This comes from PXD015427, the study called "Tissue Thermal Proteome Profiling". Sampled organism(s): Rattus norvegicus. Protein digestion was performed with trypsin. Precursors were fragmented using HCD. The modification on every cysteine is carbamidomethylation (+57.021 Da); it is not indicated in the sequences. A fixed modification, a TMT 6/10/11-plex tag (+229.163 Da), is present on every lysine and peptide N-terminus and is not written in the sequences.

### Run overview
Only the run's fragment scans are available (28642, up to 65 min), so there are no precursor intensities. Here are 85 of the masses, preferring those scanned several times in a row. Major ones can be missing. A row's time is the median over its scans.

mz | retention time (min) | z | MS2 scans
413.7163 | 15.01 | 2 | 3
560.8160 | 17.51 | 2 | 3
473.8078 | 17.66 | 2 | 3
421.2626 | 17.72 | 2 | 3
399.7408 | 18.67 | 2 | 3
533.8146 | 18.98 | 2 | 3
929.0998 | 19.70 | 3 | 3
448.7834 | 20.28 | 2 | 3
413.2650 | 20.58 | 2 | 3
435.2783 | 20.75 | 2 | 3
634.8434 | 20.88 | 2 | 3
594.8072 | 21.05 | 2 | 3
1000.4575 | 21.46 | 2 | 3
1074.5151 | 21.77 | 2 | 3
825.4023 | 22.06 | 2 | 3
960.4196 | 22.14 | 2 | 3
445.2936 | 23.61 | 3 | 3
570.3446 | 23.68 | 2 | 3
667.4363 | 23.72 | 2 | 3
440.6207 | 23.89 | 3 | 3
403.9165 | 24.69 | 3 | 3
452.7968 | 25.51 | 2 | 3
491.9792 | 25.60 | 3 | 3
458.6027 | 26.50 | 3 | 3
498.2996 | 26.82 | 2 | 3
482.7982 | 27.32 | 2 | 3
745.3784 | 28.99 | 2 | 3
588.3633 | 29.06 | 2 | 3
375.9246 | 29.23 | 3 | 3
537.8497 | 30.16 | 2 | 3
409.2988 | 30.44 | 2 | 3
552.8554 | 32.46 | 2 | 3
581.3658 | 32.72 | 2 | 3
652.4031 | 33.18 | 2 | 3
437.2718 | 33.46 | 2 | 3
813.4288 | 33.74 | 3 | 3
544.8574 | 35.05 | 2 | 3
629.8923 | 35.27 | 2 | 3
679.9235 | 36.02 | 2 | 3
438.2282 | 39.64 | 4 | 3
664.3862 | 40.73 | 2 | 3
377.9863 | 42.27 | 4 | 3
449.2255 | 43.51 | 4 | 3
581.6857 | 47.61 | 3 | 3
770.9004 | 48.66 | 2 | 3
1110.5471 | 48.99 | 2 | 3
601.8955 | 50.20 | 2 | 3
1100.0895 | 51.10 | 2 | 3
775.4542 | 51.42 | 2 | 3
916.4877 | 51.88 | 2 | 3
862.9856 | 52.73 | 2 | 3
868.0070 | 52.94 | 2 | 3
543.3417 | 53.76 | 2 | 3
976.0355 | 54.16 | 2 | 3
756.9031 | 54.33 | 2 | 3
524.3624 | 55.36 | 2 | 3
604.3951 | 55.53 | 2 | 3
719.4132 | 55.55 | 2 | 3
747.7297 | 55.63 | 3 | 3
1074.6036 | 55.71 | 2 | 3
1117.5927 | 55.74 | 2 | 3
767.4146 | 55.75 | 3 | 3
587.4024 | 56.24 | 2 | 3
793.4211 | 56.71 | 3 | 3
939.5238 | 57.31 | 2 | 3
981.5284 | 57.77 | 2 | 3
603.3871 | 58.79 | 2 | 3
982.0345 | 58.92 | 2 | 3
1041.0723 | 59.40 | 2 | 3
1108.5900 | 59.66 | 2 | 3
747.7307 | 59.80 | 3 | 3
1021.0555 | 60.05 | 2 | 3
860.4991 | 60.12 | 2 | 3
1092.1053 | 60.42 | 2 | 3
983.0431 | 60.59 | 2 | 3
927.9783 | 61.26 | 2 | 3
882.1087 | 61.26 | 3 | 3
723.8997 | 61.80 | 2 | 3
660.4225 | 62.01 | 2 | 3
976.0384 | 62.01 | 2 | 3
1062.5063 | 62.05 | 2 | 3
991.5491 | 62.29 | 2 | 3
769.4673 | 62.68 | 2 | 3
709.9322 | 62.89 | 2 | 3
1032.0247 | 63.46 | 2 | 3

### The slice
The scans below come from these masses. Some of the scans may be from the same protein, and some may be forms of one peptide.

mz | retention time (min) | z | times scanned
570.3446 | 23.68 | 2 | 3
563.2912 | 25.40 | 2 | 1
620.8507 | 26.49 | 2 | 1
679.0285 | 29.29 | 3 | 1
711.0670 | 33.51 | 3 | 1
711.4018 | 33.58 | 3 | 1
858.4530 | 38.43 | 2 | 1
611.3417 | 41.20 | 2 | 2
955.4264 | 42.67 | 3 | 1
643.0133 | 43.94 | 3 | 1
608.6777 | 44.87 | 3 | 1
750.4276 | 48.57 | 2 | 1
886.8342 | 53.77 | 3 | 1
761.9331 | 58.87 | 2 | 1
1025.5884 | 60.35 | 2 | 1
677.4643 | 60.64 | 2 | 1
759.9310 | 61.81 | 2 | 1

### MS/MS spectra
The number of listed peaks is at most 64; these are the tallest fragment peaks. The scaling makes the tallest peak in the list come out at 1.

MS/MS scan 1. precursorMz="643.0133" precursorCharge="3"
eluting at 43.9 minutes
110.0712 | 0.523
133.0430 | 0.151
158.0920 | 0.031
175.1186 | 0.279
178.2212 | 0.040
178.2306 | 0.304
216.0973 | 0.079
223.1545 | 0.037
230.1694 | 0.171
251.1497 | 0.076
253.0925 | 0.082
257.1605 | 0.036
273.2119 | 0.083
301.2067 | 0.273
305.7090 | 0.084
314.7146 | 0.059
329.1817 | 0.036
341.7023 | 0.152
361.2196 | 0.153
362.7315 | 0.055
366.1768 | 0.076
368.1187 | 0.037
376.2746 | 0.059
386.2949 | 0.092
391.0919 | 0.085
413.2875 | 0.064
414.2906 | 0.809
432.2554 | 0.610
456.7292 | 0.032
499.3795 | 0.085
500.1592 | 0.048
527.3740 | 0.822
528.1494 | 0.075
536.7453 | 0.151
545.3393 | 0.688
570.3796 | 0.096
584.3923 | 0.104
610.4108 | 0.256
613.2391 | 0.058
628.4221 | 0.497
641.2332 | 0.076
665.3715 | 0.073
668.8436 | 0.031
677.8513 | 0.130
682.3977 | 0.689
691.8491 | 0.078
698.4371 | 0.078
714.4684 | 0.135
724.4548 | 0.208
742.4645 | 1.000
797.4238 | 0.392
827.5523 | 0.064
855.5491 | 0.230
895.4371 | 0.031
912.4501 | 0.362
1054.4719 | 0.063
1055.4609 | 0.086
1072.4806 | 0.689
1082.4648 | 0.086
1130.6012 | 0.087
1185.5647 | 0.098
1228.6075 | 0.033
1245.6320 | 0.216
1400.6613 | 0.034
Proposed peptide: ALITNICDDHLASVR
Conf.: 99%
Lower-ranked matches: none
Assignments: 175.1186 [y1]; 361.2196 [y3]; 432.2554 [y4]; 545.3393 [y5]; 682.3977 [y6]; 341.7023 [y6^2]; 797.4238 [y7]; 912.4501 [y8]; 456.7292 [y8^2]; 1072.4806 [y9]; 536.7453 [y9^2]; 1185.5647 [y10]; 1400.6613 [y12]; 301.2067 [b1]; 414.2906 [b2]; 527.3740 [b3]; 628.4221 [b4]; 742.4645 [b5]; 855.5491 [b6]; 1130.6012 [b8]; 1245.6320 [b9]; 691.8491 [b10^2]; 158.0920 [y1-NH3]; 257.1605 [y2-NH3]; 665.3715 [y6-NH3]; 1054.4719 [y9-H2O]; 1055.4609 [y9-NH3]; 610.4108 [b4-H2O]; 724.4548 [b5-H2O]; 1228.6075 [b9-NH3]; 273.2119 [a1]; 386.2949 [a2]; 499.3795 [a3]; 714.4684 [a5]; 827.5523 [a6]; 216.0973 [int TN]; 223.1545 [int HL-CO]; 251.1497 [int HL]; 253.0925 [int DH]; 329.1817 [int ITN]; 366.1768 [int DHL]; 368.1187 [int DDH]; 391.0919 [int CDD]; 528.1494 [int CDDH]; 110.0712 [immonium H]; 133.0430 [immonium C(cam)]; 230.1694 [whole tag]

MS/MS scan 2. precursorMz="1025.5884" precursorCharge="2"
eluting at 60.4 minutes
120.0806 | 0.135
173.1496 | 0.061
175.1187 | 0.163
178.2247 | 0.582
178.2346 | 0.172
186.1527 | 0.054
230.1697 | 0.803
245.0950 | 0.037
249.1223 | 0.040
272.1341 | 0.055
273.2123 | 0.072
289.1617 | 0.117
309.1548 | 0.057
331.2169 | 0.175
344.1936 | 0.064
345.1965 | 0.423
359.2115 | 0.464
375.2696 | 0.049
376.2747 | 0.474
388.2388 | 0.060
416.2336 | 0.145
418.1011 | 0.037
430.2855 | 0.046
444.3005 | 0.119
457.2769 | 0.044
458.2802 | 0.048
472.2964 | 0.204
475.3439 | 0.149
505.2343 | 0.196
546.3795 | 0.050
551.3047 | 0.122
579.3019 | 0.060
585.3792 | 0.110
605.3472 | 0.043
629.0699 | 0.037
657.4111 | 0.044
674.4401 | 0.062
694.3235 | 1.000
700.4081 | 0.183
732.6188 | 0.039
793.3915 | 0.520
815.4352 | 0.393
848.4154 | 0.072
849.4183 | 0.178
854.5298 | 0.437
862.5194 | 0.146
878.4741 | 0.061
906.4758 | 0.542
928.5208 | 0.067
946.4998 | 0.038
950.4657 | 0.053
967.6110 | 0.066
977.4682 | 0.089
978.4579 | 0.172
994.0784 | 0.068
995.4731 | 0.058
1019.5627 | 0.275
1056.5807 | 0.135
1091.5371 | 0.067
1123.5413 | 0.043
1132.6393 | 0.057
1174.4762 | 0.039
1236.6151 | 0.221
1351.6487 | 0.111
Proposed peptide: DAYDVLLLPM[+15.9949]QAVK
Conf.: 99%
Lower-ranked matches: none
Assignments: 376.2747 [y1]; 475.3439 [y2]; 546.3795 [y3]; 674.4401 [y4]; 345.1965 [b1]; 416.2336 [b2]; 579.3019 [b3]; 694.3235 [b4]; 793.3915 [b5]; 906.4758 [b6]; 1019.5627 [b7]; 1132.6393 [b8]; 657.4111 [y4-NH3]; 854.5298 [y6-CH4SO]; 967.6110 [y7-CH4SO]; 388.2388 [a2]; 551.3047 [a3]; 230.1697 [whole tag]

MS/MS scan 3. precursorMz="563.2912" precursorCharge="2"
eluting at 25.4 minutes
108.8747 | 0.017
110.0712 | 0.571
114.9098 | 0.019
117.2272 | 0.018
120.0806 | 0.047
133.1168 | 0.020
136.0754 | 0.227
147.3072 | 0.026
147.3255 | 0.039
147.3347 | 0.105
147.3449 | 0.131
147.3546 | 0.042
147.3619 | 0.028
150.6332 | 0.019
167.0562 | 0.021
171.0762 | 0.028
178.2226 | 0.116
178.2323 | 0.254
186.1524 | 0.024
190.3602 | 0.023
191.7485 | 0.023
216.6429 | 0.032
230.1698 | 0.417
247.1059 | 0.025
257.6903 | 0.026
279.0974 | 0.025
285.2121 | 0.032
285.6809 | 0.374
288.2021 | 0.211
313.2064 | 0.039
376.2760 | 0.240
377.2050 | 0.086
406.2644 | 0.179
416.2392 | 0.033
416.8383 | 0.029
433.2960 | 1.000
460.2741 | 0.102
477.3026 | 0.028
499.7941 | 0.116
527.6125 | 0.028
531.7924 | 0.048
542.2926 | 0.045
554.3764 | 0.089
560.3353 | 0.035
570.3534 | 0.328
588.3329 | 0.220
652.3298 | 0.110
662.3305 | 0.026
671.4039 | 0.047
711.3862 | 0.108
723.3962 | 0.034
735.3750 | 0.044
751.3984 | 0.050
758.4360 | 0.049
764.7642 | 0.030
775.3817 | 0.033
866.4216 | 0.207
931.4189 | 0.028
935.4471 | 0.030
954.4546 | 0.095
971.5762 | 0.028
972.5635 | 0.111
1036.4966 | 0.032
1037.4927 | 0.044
Proposed peptide: unassigned

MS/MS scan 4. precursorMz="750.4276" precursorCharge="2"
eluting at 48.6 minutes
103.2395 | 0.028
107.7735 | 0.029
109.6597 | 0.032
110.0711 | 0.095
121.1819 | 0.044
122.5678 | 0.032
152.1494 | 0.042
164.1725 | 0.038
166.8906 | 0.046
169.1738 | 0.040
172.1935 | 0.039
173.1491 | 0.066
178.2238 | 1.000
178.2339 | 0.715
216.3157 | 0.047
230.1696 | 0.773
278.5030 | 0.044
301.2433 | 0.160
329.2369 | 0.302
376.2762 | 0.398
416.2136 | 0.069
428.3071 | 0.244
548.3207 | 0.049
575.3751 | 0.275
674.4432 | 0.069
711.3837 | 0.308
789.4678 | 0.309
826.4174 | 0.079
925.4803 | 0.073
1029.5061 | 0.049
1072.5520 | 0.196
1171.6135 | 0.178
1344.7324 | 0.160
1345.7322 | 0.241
Proposed peptide: VVFVDYGDK
Conf.: 99%
Lower-ranked matches: none
Assignments: 376.2762 [y1]; 548.3207 [y3]; 711.3837 [y4]; 826.4174 [y5]; 925.4803 [y6]; 1072.5520 [y7]; 1171.6135 [y8]; 329.2369 [b1]; 428.3071 [b2]; 575.3751 [b3]; 674.4432 [b4]; 789.4678 [b5]; 301.2433 [a1]; 230.1696 [whole tag]

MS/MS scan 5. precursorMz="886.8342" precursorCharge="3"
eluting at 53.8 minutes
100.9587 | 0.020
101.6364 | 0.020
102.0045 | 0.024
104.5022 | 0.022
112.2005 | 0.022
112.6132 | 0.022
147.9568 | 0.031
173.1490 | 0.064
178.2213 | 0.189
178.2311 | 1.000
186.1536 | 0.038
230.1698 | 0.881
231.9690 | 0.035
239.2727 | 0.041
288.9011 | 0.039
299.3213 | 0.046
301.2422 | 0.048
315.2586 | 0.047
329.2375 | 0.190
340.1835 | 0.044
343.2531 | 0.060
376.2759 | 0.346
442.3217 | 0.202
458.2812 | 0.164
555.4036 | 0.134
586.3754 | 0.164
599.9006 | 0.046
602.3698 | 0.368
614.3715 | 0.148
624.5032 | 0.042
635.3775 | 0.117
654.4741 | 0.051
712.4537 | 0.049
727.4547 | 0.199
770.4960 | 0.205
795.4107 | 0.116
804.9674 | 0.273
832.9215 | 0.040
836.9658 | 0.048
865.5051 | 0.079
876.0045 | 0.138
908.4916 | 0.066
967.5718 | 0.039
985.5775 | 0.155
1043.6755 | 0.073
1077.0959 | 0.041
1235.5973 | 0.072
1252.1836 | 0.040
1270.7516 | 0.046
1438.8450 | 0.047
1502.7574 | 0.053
Proposed peptide: LDGVILKPEPDDLCCVK
Conf.: 99%
Lower-ranked matches: none
Assignments: 376.2759 [y1]; 635.3775 [y3]; 795.4107 [y4]; 908.4916 [y5]; 1235.5973 [y8]; 343.2531 [b1]; 458.2812 [b2]; 614.3715 [b4]; 727.4547 [b5]; 712.4537 [b9^2]; 876.0045 [b12^2]; 315.2586 [a1]; 586.3754 [a4]; 230.1698 [whole tag]

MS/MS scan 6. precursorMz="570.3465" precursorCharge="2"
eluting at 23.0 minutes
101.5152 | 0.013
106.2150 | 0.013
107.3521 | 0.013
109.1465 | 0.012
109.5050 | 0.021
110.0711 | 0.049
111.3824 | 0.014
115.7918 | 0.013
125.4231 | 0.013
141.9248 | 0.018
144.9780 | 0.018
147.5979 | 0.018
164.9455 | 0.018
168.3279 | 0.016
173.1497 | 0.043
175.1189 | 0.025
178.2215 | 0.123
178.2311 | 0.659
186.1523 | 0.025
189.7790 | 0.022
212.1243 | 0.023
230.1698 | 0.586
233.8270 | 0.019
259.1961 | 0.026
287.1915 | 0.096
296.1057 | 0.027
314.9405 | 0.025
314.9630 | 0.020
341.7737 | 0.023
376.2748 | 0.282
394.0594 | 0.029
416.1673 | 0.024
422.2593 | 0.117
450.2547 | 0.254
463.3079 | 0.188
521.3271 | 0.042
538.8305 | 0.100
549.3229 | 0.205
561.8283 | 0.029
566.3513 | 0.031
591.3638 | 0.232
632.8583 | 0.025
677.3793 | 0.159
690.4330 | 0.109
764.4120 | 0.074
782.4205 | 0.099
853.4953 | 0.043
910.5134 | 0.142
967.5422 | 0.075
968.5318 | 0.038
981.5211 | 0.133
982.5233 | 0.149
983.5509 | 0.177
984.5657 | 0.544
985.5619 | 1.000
Proposed peptide: GFSVGSK
Conf.: 25%
Lower-ranked matches: another sequence or form - 75%
Assignments: 376.2748 [y1]; 463.3079 [y2]; 853.4953 [y6]; 287.1915 [b1]; 677.3793 [b5]; 764.4120 [b6]; 259.1961 [a1]; 561.8283 [p-NH3^2]; 230.1698 [whole tag]

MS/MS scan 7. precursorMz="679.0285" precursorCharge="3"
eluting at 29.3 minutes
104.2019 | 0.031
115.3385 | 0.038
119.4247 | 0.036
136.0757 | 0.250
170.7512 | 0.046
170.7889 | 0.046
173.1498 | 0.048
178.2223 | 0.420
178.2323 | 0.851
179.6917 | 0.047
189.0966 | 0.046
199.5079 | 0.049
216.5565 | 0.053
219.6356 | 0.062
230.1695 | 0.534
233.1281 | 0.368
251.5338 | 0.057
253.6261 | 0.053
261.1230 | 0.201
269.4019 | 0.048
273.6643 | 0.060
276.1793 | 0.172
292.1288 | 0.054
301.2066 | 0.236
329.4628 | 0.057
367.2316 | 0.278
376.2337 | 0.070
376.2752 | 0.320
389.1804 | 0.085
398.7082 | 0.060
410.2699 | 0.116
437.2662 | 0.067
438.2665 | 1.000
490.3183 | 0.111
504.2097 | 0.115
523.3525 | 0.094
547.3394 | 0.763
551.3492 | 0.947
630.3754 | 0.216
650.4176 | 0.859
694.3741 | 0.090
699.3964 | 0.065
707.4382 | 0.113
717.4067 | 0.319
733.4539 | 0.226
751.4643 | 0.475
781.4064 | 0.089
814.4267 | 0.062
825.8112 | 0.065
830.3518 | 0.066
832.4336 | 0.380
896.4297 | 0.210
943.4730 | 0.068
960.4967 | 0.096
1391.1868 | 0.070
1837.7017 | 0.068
Proposed peptide: AHLVTPYQDSM[+15.9949]GNK
Conf.: 99%
Lower-ranked matches: none
Assignments: 376.2752 [y1]; 490.3183 [y2]; 547.3394 [y3]; 694.3741 [y4]; 781.4064 [y5]; 896.4297 [y6]; 301.2066 [b1]; 438.2665 [b2]; 219.6356 [b2^2]; 551.3492 [b3]; 276.1793 [b3^2]; 650.4176 [b4]; 751.4643 [b5]; 376.2337 [b5^2]; 630.3754 [y4-CH4SO]; 717.4067 [y5-CH4SO]; 832.4336 [y6-CH4SO]; 960.4967 [y7-CH4SO]; 733.4539 [b5-H2O]; 367.2316 [b5-H2O^2]; 410.2699 [a2]; 523.3525 [a3]; 233.1281 [int PY-CO]; 261.1230 [int PY]; 292.1288 [int YQ]; 389.1804 [int PYQ]; 504.2097 [int PYQD]; 136.0757 [immonium Y]; 230.1695 [whole tag]

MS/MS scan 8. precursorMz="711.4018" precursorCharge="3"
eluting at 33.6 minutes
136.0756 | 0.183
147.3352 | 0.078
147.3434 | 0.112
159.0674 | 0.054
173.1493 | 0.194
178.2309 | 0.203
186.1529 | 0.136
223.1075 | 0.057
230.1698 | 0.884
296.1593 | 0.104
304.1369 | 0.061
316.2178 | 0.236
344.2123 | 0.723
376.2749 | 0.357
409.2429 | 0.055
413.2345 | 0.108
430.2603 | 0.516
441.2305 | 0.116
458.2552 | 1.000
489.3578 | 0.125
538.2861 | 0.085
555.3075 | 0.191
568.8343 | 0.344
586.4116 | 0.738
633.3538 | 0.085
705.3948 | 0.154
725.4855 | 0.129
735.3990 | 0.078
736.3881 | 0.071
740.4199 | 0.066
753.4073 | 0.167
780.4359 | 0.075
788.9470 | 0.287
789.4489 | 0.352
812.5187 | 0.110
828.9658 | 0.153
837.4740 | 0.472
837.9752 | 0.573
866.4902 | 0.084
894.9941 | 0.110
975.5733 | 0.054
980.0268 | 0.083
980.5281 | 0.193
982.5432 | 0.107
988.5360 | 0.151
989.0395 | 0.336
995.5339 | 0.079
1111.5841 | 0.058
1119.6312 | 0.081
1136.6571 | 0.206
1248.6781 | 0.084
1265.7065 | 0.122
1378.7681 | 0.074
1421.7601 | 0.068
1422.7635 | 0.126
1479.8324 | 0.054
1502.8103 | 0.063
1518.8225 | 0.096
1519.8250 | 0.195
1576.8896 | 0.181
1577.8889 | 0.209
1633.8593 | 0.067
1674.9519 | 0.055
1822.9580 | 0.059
Proposed peptide: NNPPTLEGSYSRPLK via the M+1 peak
Conf.: 99%
Lower-ranked matches: none
Assignments: 376.2749 [y1]; 489.3578 [y2]; 586.4116 [y3]; 1136.6571 [y8]; 568.8343 [y8^2]; 1265.7065 [y9]; 633.3538 [y9^2]; 1479.8324 [y11]; 740.4199 [y11^2]; 1576.8896 [y12]; 788.9470 [y12^2]; 837.4740 [y13^2]; 344.2123 [b1]; 458.2552 [b2]; 555.3075 [b3]; 753.4073 [b5]; 866.4902 [b6]; 995.5339 [b7]; 725.4855 [y4-NH3]; 812.5187 [y5-NH3]; 975.5733 [y6-NH3]; 1119.6312 [y8-NH3]; 1248.6781 [y9-NH3]; 780.4359 [y12-NH3^2]; 828.9658 [y13-NH3^2]; 441.2305 [b2-NH3]; 538.2861 [b3-NH3]; 735.3990 [b5-H2O]; 736.3881 [b5-NH3]; 316.2178 [a1]; 430.2603 [a2]; 705.3948 [p-NH3^3]; 296.1593 [int PPT]; 409.2429 [int PPTL]; 136.0756 [immonium Y]; 230.1698 [whole tag]; 789.4489 [y12^2 M+1]; 837.9752 [y13^2 M+1]; 1577.8889 [y12 M+1]

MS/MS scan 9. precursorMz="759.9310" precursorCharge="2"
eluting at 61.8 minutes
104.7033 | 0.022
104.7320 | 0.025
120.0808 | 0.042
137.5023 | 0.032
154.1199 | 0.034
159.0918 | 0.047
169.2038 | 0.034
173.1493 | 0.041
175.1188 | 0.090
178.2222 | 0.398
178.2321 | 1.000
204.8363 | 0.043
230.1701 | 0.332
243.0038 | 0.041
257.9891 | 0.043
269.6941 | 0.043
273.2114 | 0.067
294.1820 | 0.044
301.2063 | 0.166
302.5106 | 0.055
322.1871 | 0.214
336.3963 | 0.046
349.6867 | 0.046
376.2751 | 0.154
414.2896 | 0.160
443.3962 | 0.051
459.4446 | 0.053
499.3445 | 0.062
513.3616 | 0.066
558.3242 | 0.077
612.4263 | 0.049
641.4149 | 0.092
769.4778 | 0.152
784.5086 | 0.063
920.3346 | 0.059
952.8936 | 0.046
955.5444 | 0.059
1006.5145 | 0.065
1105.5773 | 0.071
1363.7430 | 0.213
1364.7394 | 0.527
Proposed peptide: ALVQQWLEFR
Conf.: 90%
Lower-ranked matches: none
Assignments: 175.1188 [y1]; 322.1871 [y2]; 1006.5145 [y7]; 1105.5773 [y8]; 301.2063 [b1]; 414.2896 [b2]; 513.3616 [b3]; 641.4149 [b4]; 769.4778 [b5]; 955.5444 [b6]; 273.2114 [a1]; 120.0808 [immonium F]; 159.0918 [immonium W]; 230.1701 [whole tag]

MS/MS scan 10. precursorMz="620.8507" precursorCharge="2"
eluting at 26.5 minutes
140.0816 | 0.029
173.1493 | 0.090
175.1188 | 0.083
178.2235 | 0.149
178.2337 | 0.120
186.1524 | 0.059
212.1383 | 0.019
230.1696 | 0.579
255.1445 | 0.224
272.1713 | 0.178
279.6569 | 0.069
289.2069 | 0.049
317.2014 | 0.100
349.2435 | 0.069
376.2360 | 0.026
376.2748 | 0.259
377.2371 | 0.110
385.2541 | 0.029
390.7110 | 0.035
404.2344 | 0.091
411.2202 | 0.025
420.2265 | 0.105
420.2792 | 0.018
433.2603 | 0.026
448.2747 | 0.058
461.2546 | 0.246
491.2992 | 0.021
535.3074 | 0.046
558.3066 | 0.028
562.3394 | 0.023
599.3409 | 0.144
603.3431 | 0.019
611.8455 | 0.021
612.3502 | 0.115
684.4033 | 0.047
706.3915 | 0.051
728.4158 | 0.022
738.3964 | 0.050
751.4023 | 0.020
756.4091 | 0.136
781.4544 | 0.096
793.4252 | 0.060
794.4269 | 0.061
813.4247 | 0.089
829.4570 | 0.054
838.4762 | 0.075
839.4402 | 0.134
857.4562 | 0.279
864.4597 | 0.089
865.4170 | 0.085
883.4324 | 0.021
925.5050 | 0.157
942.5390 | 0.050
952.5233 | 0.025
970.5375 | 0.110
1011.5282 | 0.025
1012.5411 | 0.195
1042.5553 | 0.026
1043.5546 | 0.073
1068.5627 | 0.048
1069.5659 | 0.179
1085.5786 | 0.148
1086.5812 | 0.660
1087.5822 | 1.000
Proposed peptide: FASGSADK
Conf.: 90%
Lower-ranked matches: none
Assignments: 376.2748 [y1]; 491.2992 [y2]; 562.3394 [y3]; 706.3915 [y5]; 793.4252 [y6]; 864.4597 [y7]; 377.2371 [b1]; 448.2747 [b2]; 535.3074 [b3]; 865.4170 [b7]; 349.2435 [a1]; 420.2792 [a2]; 611.8455 [p-H2O^2]; 230.1696 [whole tag]; 794.4269 [y6 M+1]
Further peaks fit a co-eluting peptide: SSGPPTTIPR/2 at m/z 621.36, with 175.1188 [y1]; 272.1713 [y2]; 385.2541 [y3]; 404.2344 [b2]; 461.2546 [b3]; 558.3066 [b4]; 684.4033 [y6]; 756.4091 [b6]; 781.4544 [y7]; 838.4762 [y8]; 857.4562 [b7]; 925.5050 [y9]; 970.5375 [b8]

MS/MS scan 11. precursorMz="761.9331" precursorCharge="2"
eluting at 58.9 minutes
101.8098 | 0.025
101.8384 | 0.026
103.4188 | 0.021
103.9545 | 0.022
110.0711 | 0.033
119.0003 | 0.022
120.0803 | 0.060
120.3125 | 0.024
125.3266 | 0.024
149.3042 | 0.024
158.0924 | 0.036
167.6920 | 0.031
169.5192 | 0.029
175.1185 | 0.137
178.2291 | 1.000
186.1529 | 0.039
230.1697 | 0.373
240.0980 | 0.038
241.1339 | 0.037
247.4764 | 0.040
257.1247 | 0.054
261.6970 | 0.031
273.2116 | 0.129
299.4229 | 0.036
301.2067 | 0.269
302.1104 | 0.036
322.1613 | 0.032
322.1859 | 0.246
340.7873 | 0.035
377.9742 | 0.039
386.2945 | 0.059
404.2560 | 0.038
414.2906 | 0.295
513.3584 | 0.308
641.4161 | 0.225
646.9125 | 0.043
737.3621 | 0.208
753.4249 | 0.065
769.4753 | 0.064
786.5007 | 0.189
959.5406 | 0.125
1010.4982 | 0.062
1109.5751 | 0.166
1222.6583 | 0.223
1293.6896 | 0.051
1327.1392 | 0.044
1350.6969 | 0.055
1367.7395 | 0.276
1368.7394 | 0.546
Compared with scan 9, the neutral mass is about 4.00 Da heavier. Recurring here: scan 9's b1, b2, b3, b4, b5, y1 and y2. Shifted by that mass: that scan's b6 to 959.5406, y7 to 1010.4982, y8 to 1109.5751.
Proposed peptide: ALVQQW[+3.9949]LEFR
Conf.: 90%
Lower-ranked matches: none
Assignments: 175.1185 [y1]; 322.1859 [y2]; 1010.4982 [y7]; 1109.5751 [y8]; 1222.6583 [y9]; 301.2067 [b1]; 414.2906 [b2]; 513.3584 [b3]; 641.4161 [b4]; 769.4753 [b5]; 959.5406 [b6]; 158.0924 [y1-NH3]; 737.3621 [y5-NH3]; 273.2116 [a1]; 386.2945 [a2]; 257.1247 [int QQ]; 120.0803 [immonium F]; 230.1697 [whole tag]

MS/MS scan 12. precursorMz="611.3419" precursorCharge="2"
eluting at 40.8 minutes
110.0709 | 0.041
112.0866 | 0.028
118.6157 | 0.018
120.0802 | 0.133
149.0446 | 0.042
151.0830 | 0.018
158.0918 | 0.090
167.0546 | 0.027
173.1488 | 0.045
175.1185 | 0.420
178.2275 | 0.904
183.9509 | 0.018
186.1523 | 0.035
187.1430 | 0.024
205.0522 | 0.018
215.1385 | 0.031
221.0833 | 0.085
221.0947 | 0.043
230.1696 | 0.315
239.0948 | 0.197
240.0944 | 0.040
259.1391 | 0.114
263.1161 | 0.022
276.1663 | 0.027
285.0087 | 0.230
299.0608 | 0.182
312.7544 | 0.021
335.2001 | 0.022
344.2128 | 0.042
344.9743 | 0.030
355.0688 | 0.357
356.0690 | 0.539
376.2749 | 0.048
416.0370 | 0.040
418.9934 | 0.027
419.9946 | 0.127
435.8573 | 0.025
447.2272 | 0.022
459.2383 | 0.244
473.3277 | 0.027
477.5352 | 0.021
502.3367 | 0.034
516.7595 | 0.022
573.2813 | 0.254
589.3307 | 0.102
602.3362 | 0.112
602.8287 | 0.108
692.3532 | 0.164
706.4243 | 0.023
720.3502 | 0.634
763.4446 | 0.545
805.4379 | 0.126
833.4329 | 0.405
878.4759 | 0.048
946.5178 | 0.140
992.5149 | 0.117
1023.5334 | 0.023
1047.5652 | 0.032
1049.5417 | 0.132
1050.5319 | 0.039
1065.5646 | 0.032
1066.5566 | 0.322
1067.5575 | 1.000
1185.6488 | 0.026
Proposed peptide: NDGGFLLTR
Conf.: 99%
Lower-ranked matches: none
Assignments: 175.1185 [y1]; 276.1663 [y2]; 502.3367 [y4]; 706.4243 [y6]; 763.4446 [y7]; 878.4759 [y8]; 344.2128 [b1]; 459.2383 [b2]; 573.2813 [b4]; 720.3502 [b5]; 833.4329 [b6]; 946.5178 [b7]; 1047.5652 [b8]; 158.0918 [y1-NH3]; 259.1391 [y2-NH3]; 692.3532 [a5]; 805.4379 [a6]; 602.3362 [p-H2O^2]; 602.8287 [p-NH3^2]; 112.0866 [immonium R-NH3]; 120.0802 [immonium F]; 230.1696 [whole tag]

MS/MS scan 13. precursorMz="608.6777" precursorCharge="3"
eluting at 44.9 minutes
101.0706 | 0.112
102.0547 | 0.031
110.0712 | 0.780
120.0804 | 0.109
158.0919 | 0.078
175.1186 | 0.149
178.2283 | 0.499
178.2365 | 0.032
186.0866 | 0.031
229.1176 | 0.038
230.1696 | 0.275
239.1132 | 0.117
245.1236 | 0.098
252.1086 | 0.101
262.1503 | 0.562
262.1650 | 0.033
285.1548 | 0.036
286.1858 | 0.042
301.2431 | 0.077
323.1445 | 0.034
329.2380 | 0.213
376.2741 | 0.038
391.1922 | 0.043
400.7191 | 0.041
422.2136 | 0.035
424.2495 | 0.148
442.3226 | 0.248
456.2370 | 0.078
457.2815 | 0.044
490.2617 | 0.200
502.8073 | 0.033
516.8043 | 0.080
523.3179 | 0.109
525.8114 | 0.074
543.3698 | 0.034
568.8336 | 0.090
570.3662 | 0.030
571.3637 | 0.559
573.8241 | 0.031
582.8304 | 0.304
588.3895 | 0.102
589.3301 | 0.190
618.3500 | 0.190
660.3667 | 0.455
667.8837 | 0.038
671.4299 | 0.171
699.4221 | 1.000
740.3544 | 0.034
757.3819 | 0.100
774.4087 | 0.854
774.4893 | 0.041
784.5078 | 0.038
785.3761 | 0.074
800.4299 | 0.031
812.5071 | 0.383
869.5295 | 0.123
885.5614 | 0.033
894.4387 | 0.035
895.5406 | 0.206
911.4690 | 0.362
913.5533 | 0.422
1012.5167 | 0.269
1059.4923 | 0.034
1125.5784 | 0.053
Proposed peptide: VLEQLTHNAVVESR
Conf.: 99%
Lower-ranked matches: none
Assignments: 175.1186 [y1]; 262.1503 [y2]; 391.1922 [y3]; 490.2617 [y4]; 589.3301 [y5]; 660.3667 [y6]; 774.4087 [y7]; 911.4690 [y8]; 456.2370 [y8^2]; 1012.5167 [y9]; 329.2380 [b1]; 442.3226 [b2]; 571.3637 [b3]; 699.4221 [b4]; 812.5071 [b5]; 913.5533 [b6]; 525.8114 [b7^2]; 582.8304 [b8^2]; 618.3500 [b9^2]; 667.8837 [b10^2]; 158.0919 [y1-NH3]; 245.1236 [y2-NH3]; 757.3819 [y7-NH3]; 894.4387 [y8-NH3]; 895.5406 [b6-H2O]; 516.8043 [b7-H2O^2]; 573.8241 [b8-H2O^2]; 301.2431 [a1]; 543.3698 [a3]; 671.4299 [a4]; 784.5078 [a5]; 885.5614 [a6]; 186.0866 [int NA]; 229.1176 [int VE]; 239.1132 [int TH]; 252.1086 [int HN]; 285.1548 [int NAV]; 323.1445 [int HNA]; 422.2136 [int HNAV]; 101.0706 [immonium Q]; 102.0547 [immonium E]; 110.0712 [immonium H]; 230.1696 [whole tag]

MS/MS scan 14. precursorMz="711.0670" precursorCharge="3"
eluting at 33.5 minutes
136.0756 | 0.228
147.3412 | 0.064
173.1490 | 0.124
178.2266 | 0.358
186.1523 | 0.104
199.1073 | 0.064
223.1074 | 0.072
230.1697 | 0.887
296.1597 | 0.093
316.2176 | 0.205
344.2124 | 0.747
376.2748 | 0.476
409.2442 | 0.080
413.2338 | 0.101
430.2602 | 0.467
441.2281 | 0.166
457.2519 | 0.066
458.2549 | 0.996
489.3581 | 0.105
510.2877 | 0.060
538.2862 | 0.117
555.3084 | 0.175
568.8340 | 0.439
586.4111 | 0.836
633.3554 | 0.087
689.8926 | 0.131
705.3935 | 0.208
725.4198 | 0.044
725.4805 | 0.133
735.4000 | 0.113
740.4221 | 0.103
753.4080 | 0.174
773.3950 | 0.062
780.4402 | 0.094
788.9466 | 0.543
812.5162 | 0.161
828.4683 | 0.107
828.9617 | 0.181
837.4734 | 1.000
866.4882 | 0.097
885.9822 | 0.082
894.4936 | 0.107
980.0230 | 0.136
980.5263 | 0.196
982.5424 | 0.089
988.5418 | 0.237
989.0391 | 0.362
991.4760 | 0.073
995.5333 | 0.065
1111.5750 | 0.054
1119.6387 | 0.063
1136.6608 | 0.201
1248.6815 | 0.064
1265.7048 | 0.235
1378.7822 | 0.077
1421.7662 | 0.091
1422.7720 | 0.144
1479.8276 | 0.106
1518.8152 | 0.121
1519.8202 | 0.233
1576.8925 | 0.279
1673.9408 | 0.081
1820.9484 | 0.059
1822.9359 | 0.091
Proposed peptide: NNPPTLEGSYSRPLK
Conf.: 99%
Lower-ranked matches: none
Assignments: 376.2748 [y1]; 489.3581 [y2]; 586.4111 [y3]; 1136.6608 [y8]; 568.8340 [y8^2]; 1265.7048 [y9]; 633.3554 [y9^2]; 1378.7822 [y10]; 689.8926 [y10^2]; 1479.8276 [y11]; 740.4221 [y11^2]; 1576.8925 [y12]; 788.9466 [y12^2]; 1673.9408 [y13]; 837.4734 [y13^2]; 894.4936 [y14^2]; 344.2124 [b1]; 458.2549 [b2]; 555.3084 [b3]; 753.4080 [b5]; 866.4882 [b6]; 995.5333 [b7]; 773.3950 [b12^2]; 725.4805 [y4-NH3]; 812.5162 [y5-NH3]; 1119.6387 [y8-NH3]; 1248.6815 [y9-NH3]; 780.4402 [y12-NH3^2]; 828.4683 [y13-H2O^2]; 828.9617 [y13-NH3^2]; 885.9822 [y14-NH3^2]; 441.2281 [b2-NH3]; 538.2862 [b3-NH3]; 735.4000 [b5-H2O]; 316.2176 [a1]; 430.2602 [a2]; 705.3935 [p-NH3^3]; 199.1073 [int PT]; 296.1597 [int PPT]; 409.2442 [int PPTL]; 136.0756 [immonium Y]; 230.1697 [whole tag]

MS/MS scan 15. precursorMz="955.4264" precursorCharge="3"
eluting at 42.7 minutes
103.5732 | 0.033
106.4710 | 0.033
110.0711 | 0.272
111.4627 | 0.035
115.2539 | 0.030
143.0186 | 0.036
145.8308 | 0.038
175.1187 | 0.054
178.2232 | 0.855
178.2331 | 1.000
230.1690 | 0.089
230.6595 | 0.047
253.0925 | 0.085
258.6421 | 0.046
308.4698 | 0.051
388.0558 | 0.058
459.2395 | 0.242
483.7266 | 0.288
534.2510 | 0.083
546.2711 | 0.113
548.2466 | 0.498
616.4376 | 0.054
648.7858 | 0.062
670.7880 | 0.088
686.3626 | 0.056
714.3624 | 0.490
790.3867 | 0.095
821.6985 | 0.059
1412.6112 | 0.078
Proposed peptide: GGDSPAHDEMNLSEEEFPQFENR
Conf.: 90%
Lower-ranked matches: none
Assignments: 175.1187 [y1]; 790.3867 [y6]; 459.2395 [b3]; 546.2711 [b4]; 714.3624 [b6]; 483.7266 [b8^2]; 548.2466 [b9^2]; 670.7880 [b11^2]; 686.3626 [a6]; 253.0925 [int HD]; 110.0711 [immonium H]; 230.1690 [whole tag]

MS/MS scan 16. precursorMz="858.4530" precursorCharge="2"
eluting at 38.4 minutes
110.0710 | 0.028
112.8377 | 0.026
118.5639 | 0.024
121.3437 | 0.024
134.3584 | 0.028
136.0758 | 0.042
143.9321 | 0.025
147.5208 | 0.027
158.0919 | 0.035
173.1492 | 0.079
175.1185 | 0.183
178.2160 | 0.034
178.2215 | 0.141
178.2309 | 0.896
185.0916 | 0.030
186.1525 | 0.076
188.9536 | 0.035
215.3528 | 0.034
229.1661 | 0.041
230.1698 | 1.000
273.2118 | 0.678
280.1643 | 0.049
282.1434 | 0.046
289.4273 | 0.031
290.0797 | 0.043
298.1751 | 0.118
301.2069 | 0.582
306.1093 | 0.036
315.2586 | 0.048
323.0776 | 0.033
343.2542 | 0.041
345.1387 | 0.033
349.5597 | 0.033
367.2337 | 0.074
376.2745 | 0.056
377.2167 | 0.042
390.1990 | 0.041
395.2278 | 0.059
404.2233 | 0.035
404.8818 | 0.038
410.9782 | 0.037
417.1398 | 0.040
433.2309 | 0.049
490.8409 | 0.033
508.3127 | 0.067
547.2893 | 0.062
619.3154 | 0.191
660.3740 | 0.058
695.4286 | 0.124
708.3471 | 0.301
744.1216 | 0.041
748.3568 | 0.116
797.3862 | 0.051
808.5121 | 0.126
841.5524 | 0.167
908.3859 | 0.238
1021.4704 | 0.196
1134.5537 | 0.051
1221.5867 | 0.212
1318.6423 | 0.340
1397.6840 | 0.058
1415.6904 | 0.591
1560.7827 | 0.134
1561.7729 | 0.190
Proposed peptide: APPSLLCETNTGAR
Conf.: 99%
Lower-ranked matches: none
Assignments: 175.1185 [y1]; 404.2233 [y4]; 619.3154 [y6]; 748.3568 [y7]; 908.3859 [y8]; 1021.4704 [y9]; 1134.5537 [y10]; 1221.5867 [y11]; 1318.6423 [y12]; 1415.6904 [y13]; 708.3471 [y13^2]; 301.2069 [b1]; 695.4286 [b5]; 808.5121 [b6]; 158.0919 [y1-NH3]; 1397.6840 [y13-H2O]; 273.2118 [a1]; 185.0916 [int PS]; 280.1643 [int PSL-H2O]; 282.1434 [int PPS]; 290.0797 [int CE]; 298.1751 [int PSL]; 345.1387 [int ETN]; 395.2278 [int PPSL]; 508.3127 [int PPSLL]; 230.1698 [whole tag]

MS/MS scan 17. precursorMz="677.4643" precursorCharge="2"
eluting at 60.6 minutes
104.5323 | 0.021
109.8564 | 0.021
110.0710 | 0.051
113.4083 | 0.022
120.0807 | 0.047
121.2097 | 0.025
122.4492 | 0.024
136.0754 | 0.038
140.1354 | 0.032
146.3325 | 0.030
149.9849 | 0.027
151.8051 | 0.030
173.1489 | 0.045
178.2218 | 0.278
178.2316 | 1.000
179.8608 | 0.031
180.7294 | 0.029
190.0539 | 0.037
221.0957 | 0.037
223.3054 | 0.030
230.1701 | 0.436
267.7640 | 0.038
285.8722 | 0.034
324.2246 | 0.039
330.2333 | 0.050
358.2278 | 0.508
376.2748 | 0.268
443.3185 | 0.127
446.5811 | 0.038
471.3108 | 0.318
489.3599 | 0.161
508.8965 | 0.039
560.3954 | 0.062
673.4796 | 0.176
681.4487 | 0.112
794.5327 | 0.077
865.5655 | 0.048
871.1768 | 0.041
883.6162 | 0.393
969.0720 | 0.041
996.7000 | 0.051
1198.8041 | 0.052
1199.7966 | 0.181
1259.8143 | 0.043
Proposed peptide: QLPILALK
Conf.: 99%
Lower-ranked matches: none
Assignments: 376.2748 [y1]; 489.3599 [y2]; 560.3954 [y3]; 673.4796 [y4]; 883.6162 [y6]; 996.7000 [y7]; 358.2278 [b1]; 471.3108 [b2]; 681.4487 [b4]; 794.5327 [b5]; 865.5655 [b6]; 330.2333 [a1]; 443.3185 [a2]; 324.2246 [int LPI]; 230.1701 [whole tag]

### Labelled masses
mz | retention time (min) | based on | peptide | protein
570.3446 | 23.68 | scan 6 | GFSVGSK (only a guess) | Tdrd6, if the peptide is right
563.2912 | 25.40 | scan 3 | unknown | -
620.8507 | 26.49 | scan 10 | FASGSADK | Ift122
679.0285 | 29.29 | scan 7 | AHLVTPYQDSM[+15.9949]GNK | Tdrd6
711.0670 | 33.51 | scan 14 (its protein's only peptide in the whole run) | NNPPTLEGSYSRPLK | Stk24 (rests on one peptide)
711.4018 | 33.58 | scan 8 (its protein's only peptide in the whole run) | NNPPTLEGSYSRPLK via the M+1 peak | Stk24 (rests on one peptide)
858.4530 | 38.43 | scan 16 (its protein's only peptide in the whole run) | APPSLLCETNTGAR | Pak1ip1 (rests on one peptide)
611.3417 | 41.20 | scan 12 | NDGGFLLTR | Tdrd6
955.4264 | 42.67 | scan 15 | GGDSPAHDEMNLSEEEFPQFENR | Tdrd6
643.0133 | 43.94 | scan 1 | ALITNICDDHLASVR | Tdrd6
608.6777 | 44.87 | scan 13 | VLEQLTHNAVVESR | Ift122
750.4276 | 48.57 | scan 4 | VVFVDYGDK | Tdrd6
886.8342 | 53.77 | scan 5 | LDGVILKPEPDDLCCVK | Tdrd6
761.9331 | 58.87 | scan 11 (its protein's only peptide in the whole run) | ALVQQW[+3.9949]LEFR | Eef1e1 (rests on one peptide)
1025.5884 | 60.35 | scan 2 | DAYDVLLLPM[+15.9949]QAVK | Tdrd6
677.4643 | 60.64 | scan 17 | QLPILALK | Tdrd6
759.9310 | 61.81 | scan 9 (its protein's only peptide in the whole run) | ALVQQWLEFR | Eef1e1 (rests on one peptide)

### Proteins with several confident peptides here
- Scans 1, 2, 4, 5, 7, 12, 15 and 17: 8 peptides of Tudor domain-containing protein 6 (Tdrd6, D3ZXQ5). These scans cover residues 536-552, 598-605, 854-862, 1089-1102, 1240-1262, 1594-1608 and 1972-1994 of its 2136 residues. Scan 6 may belong here too.
- Scans 10 and 13: 2 peptides of Intraflagellar transport protein 122 homolog (Ift122, A0ABK0LHF1). These scans cover residues 138-145 and 908-921 of its 1252 residues.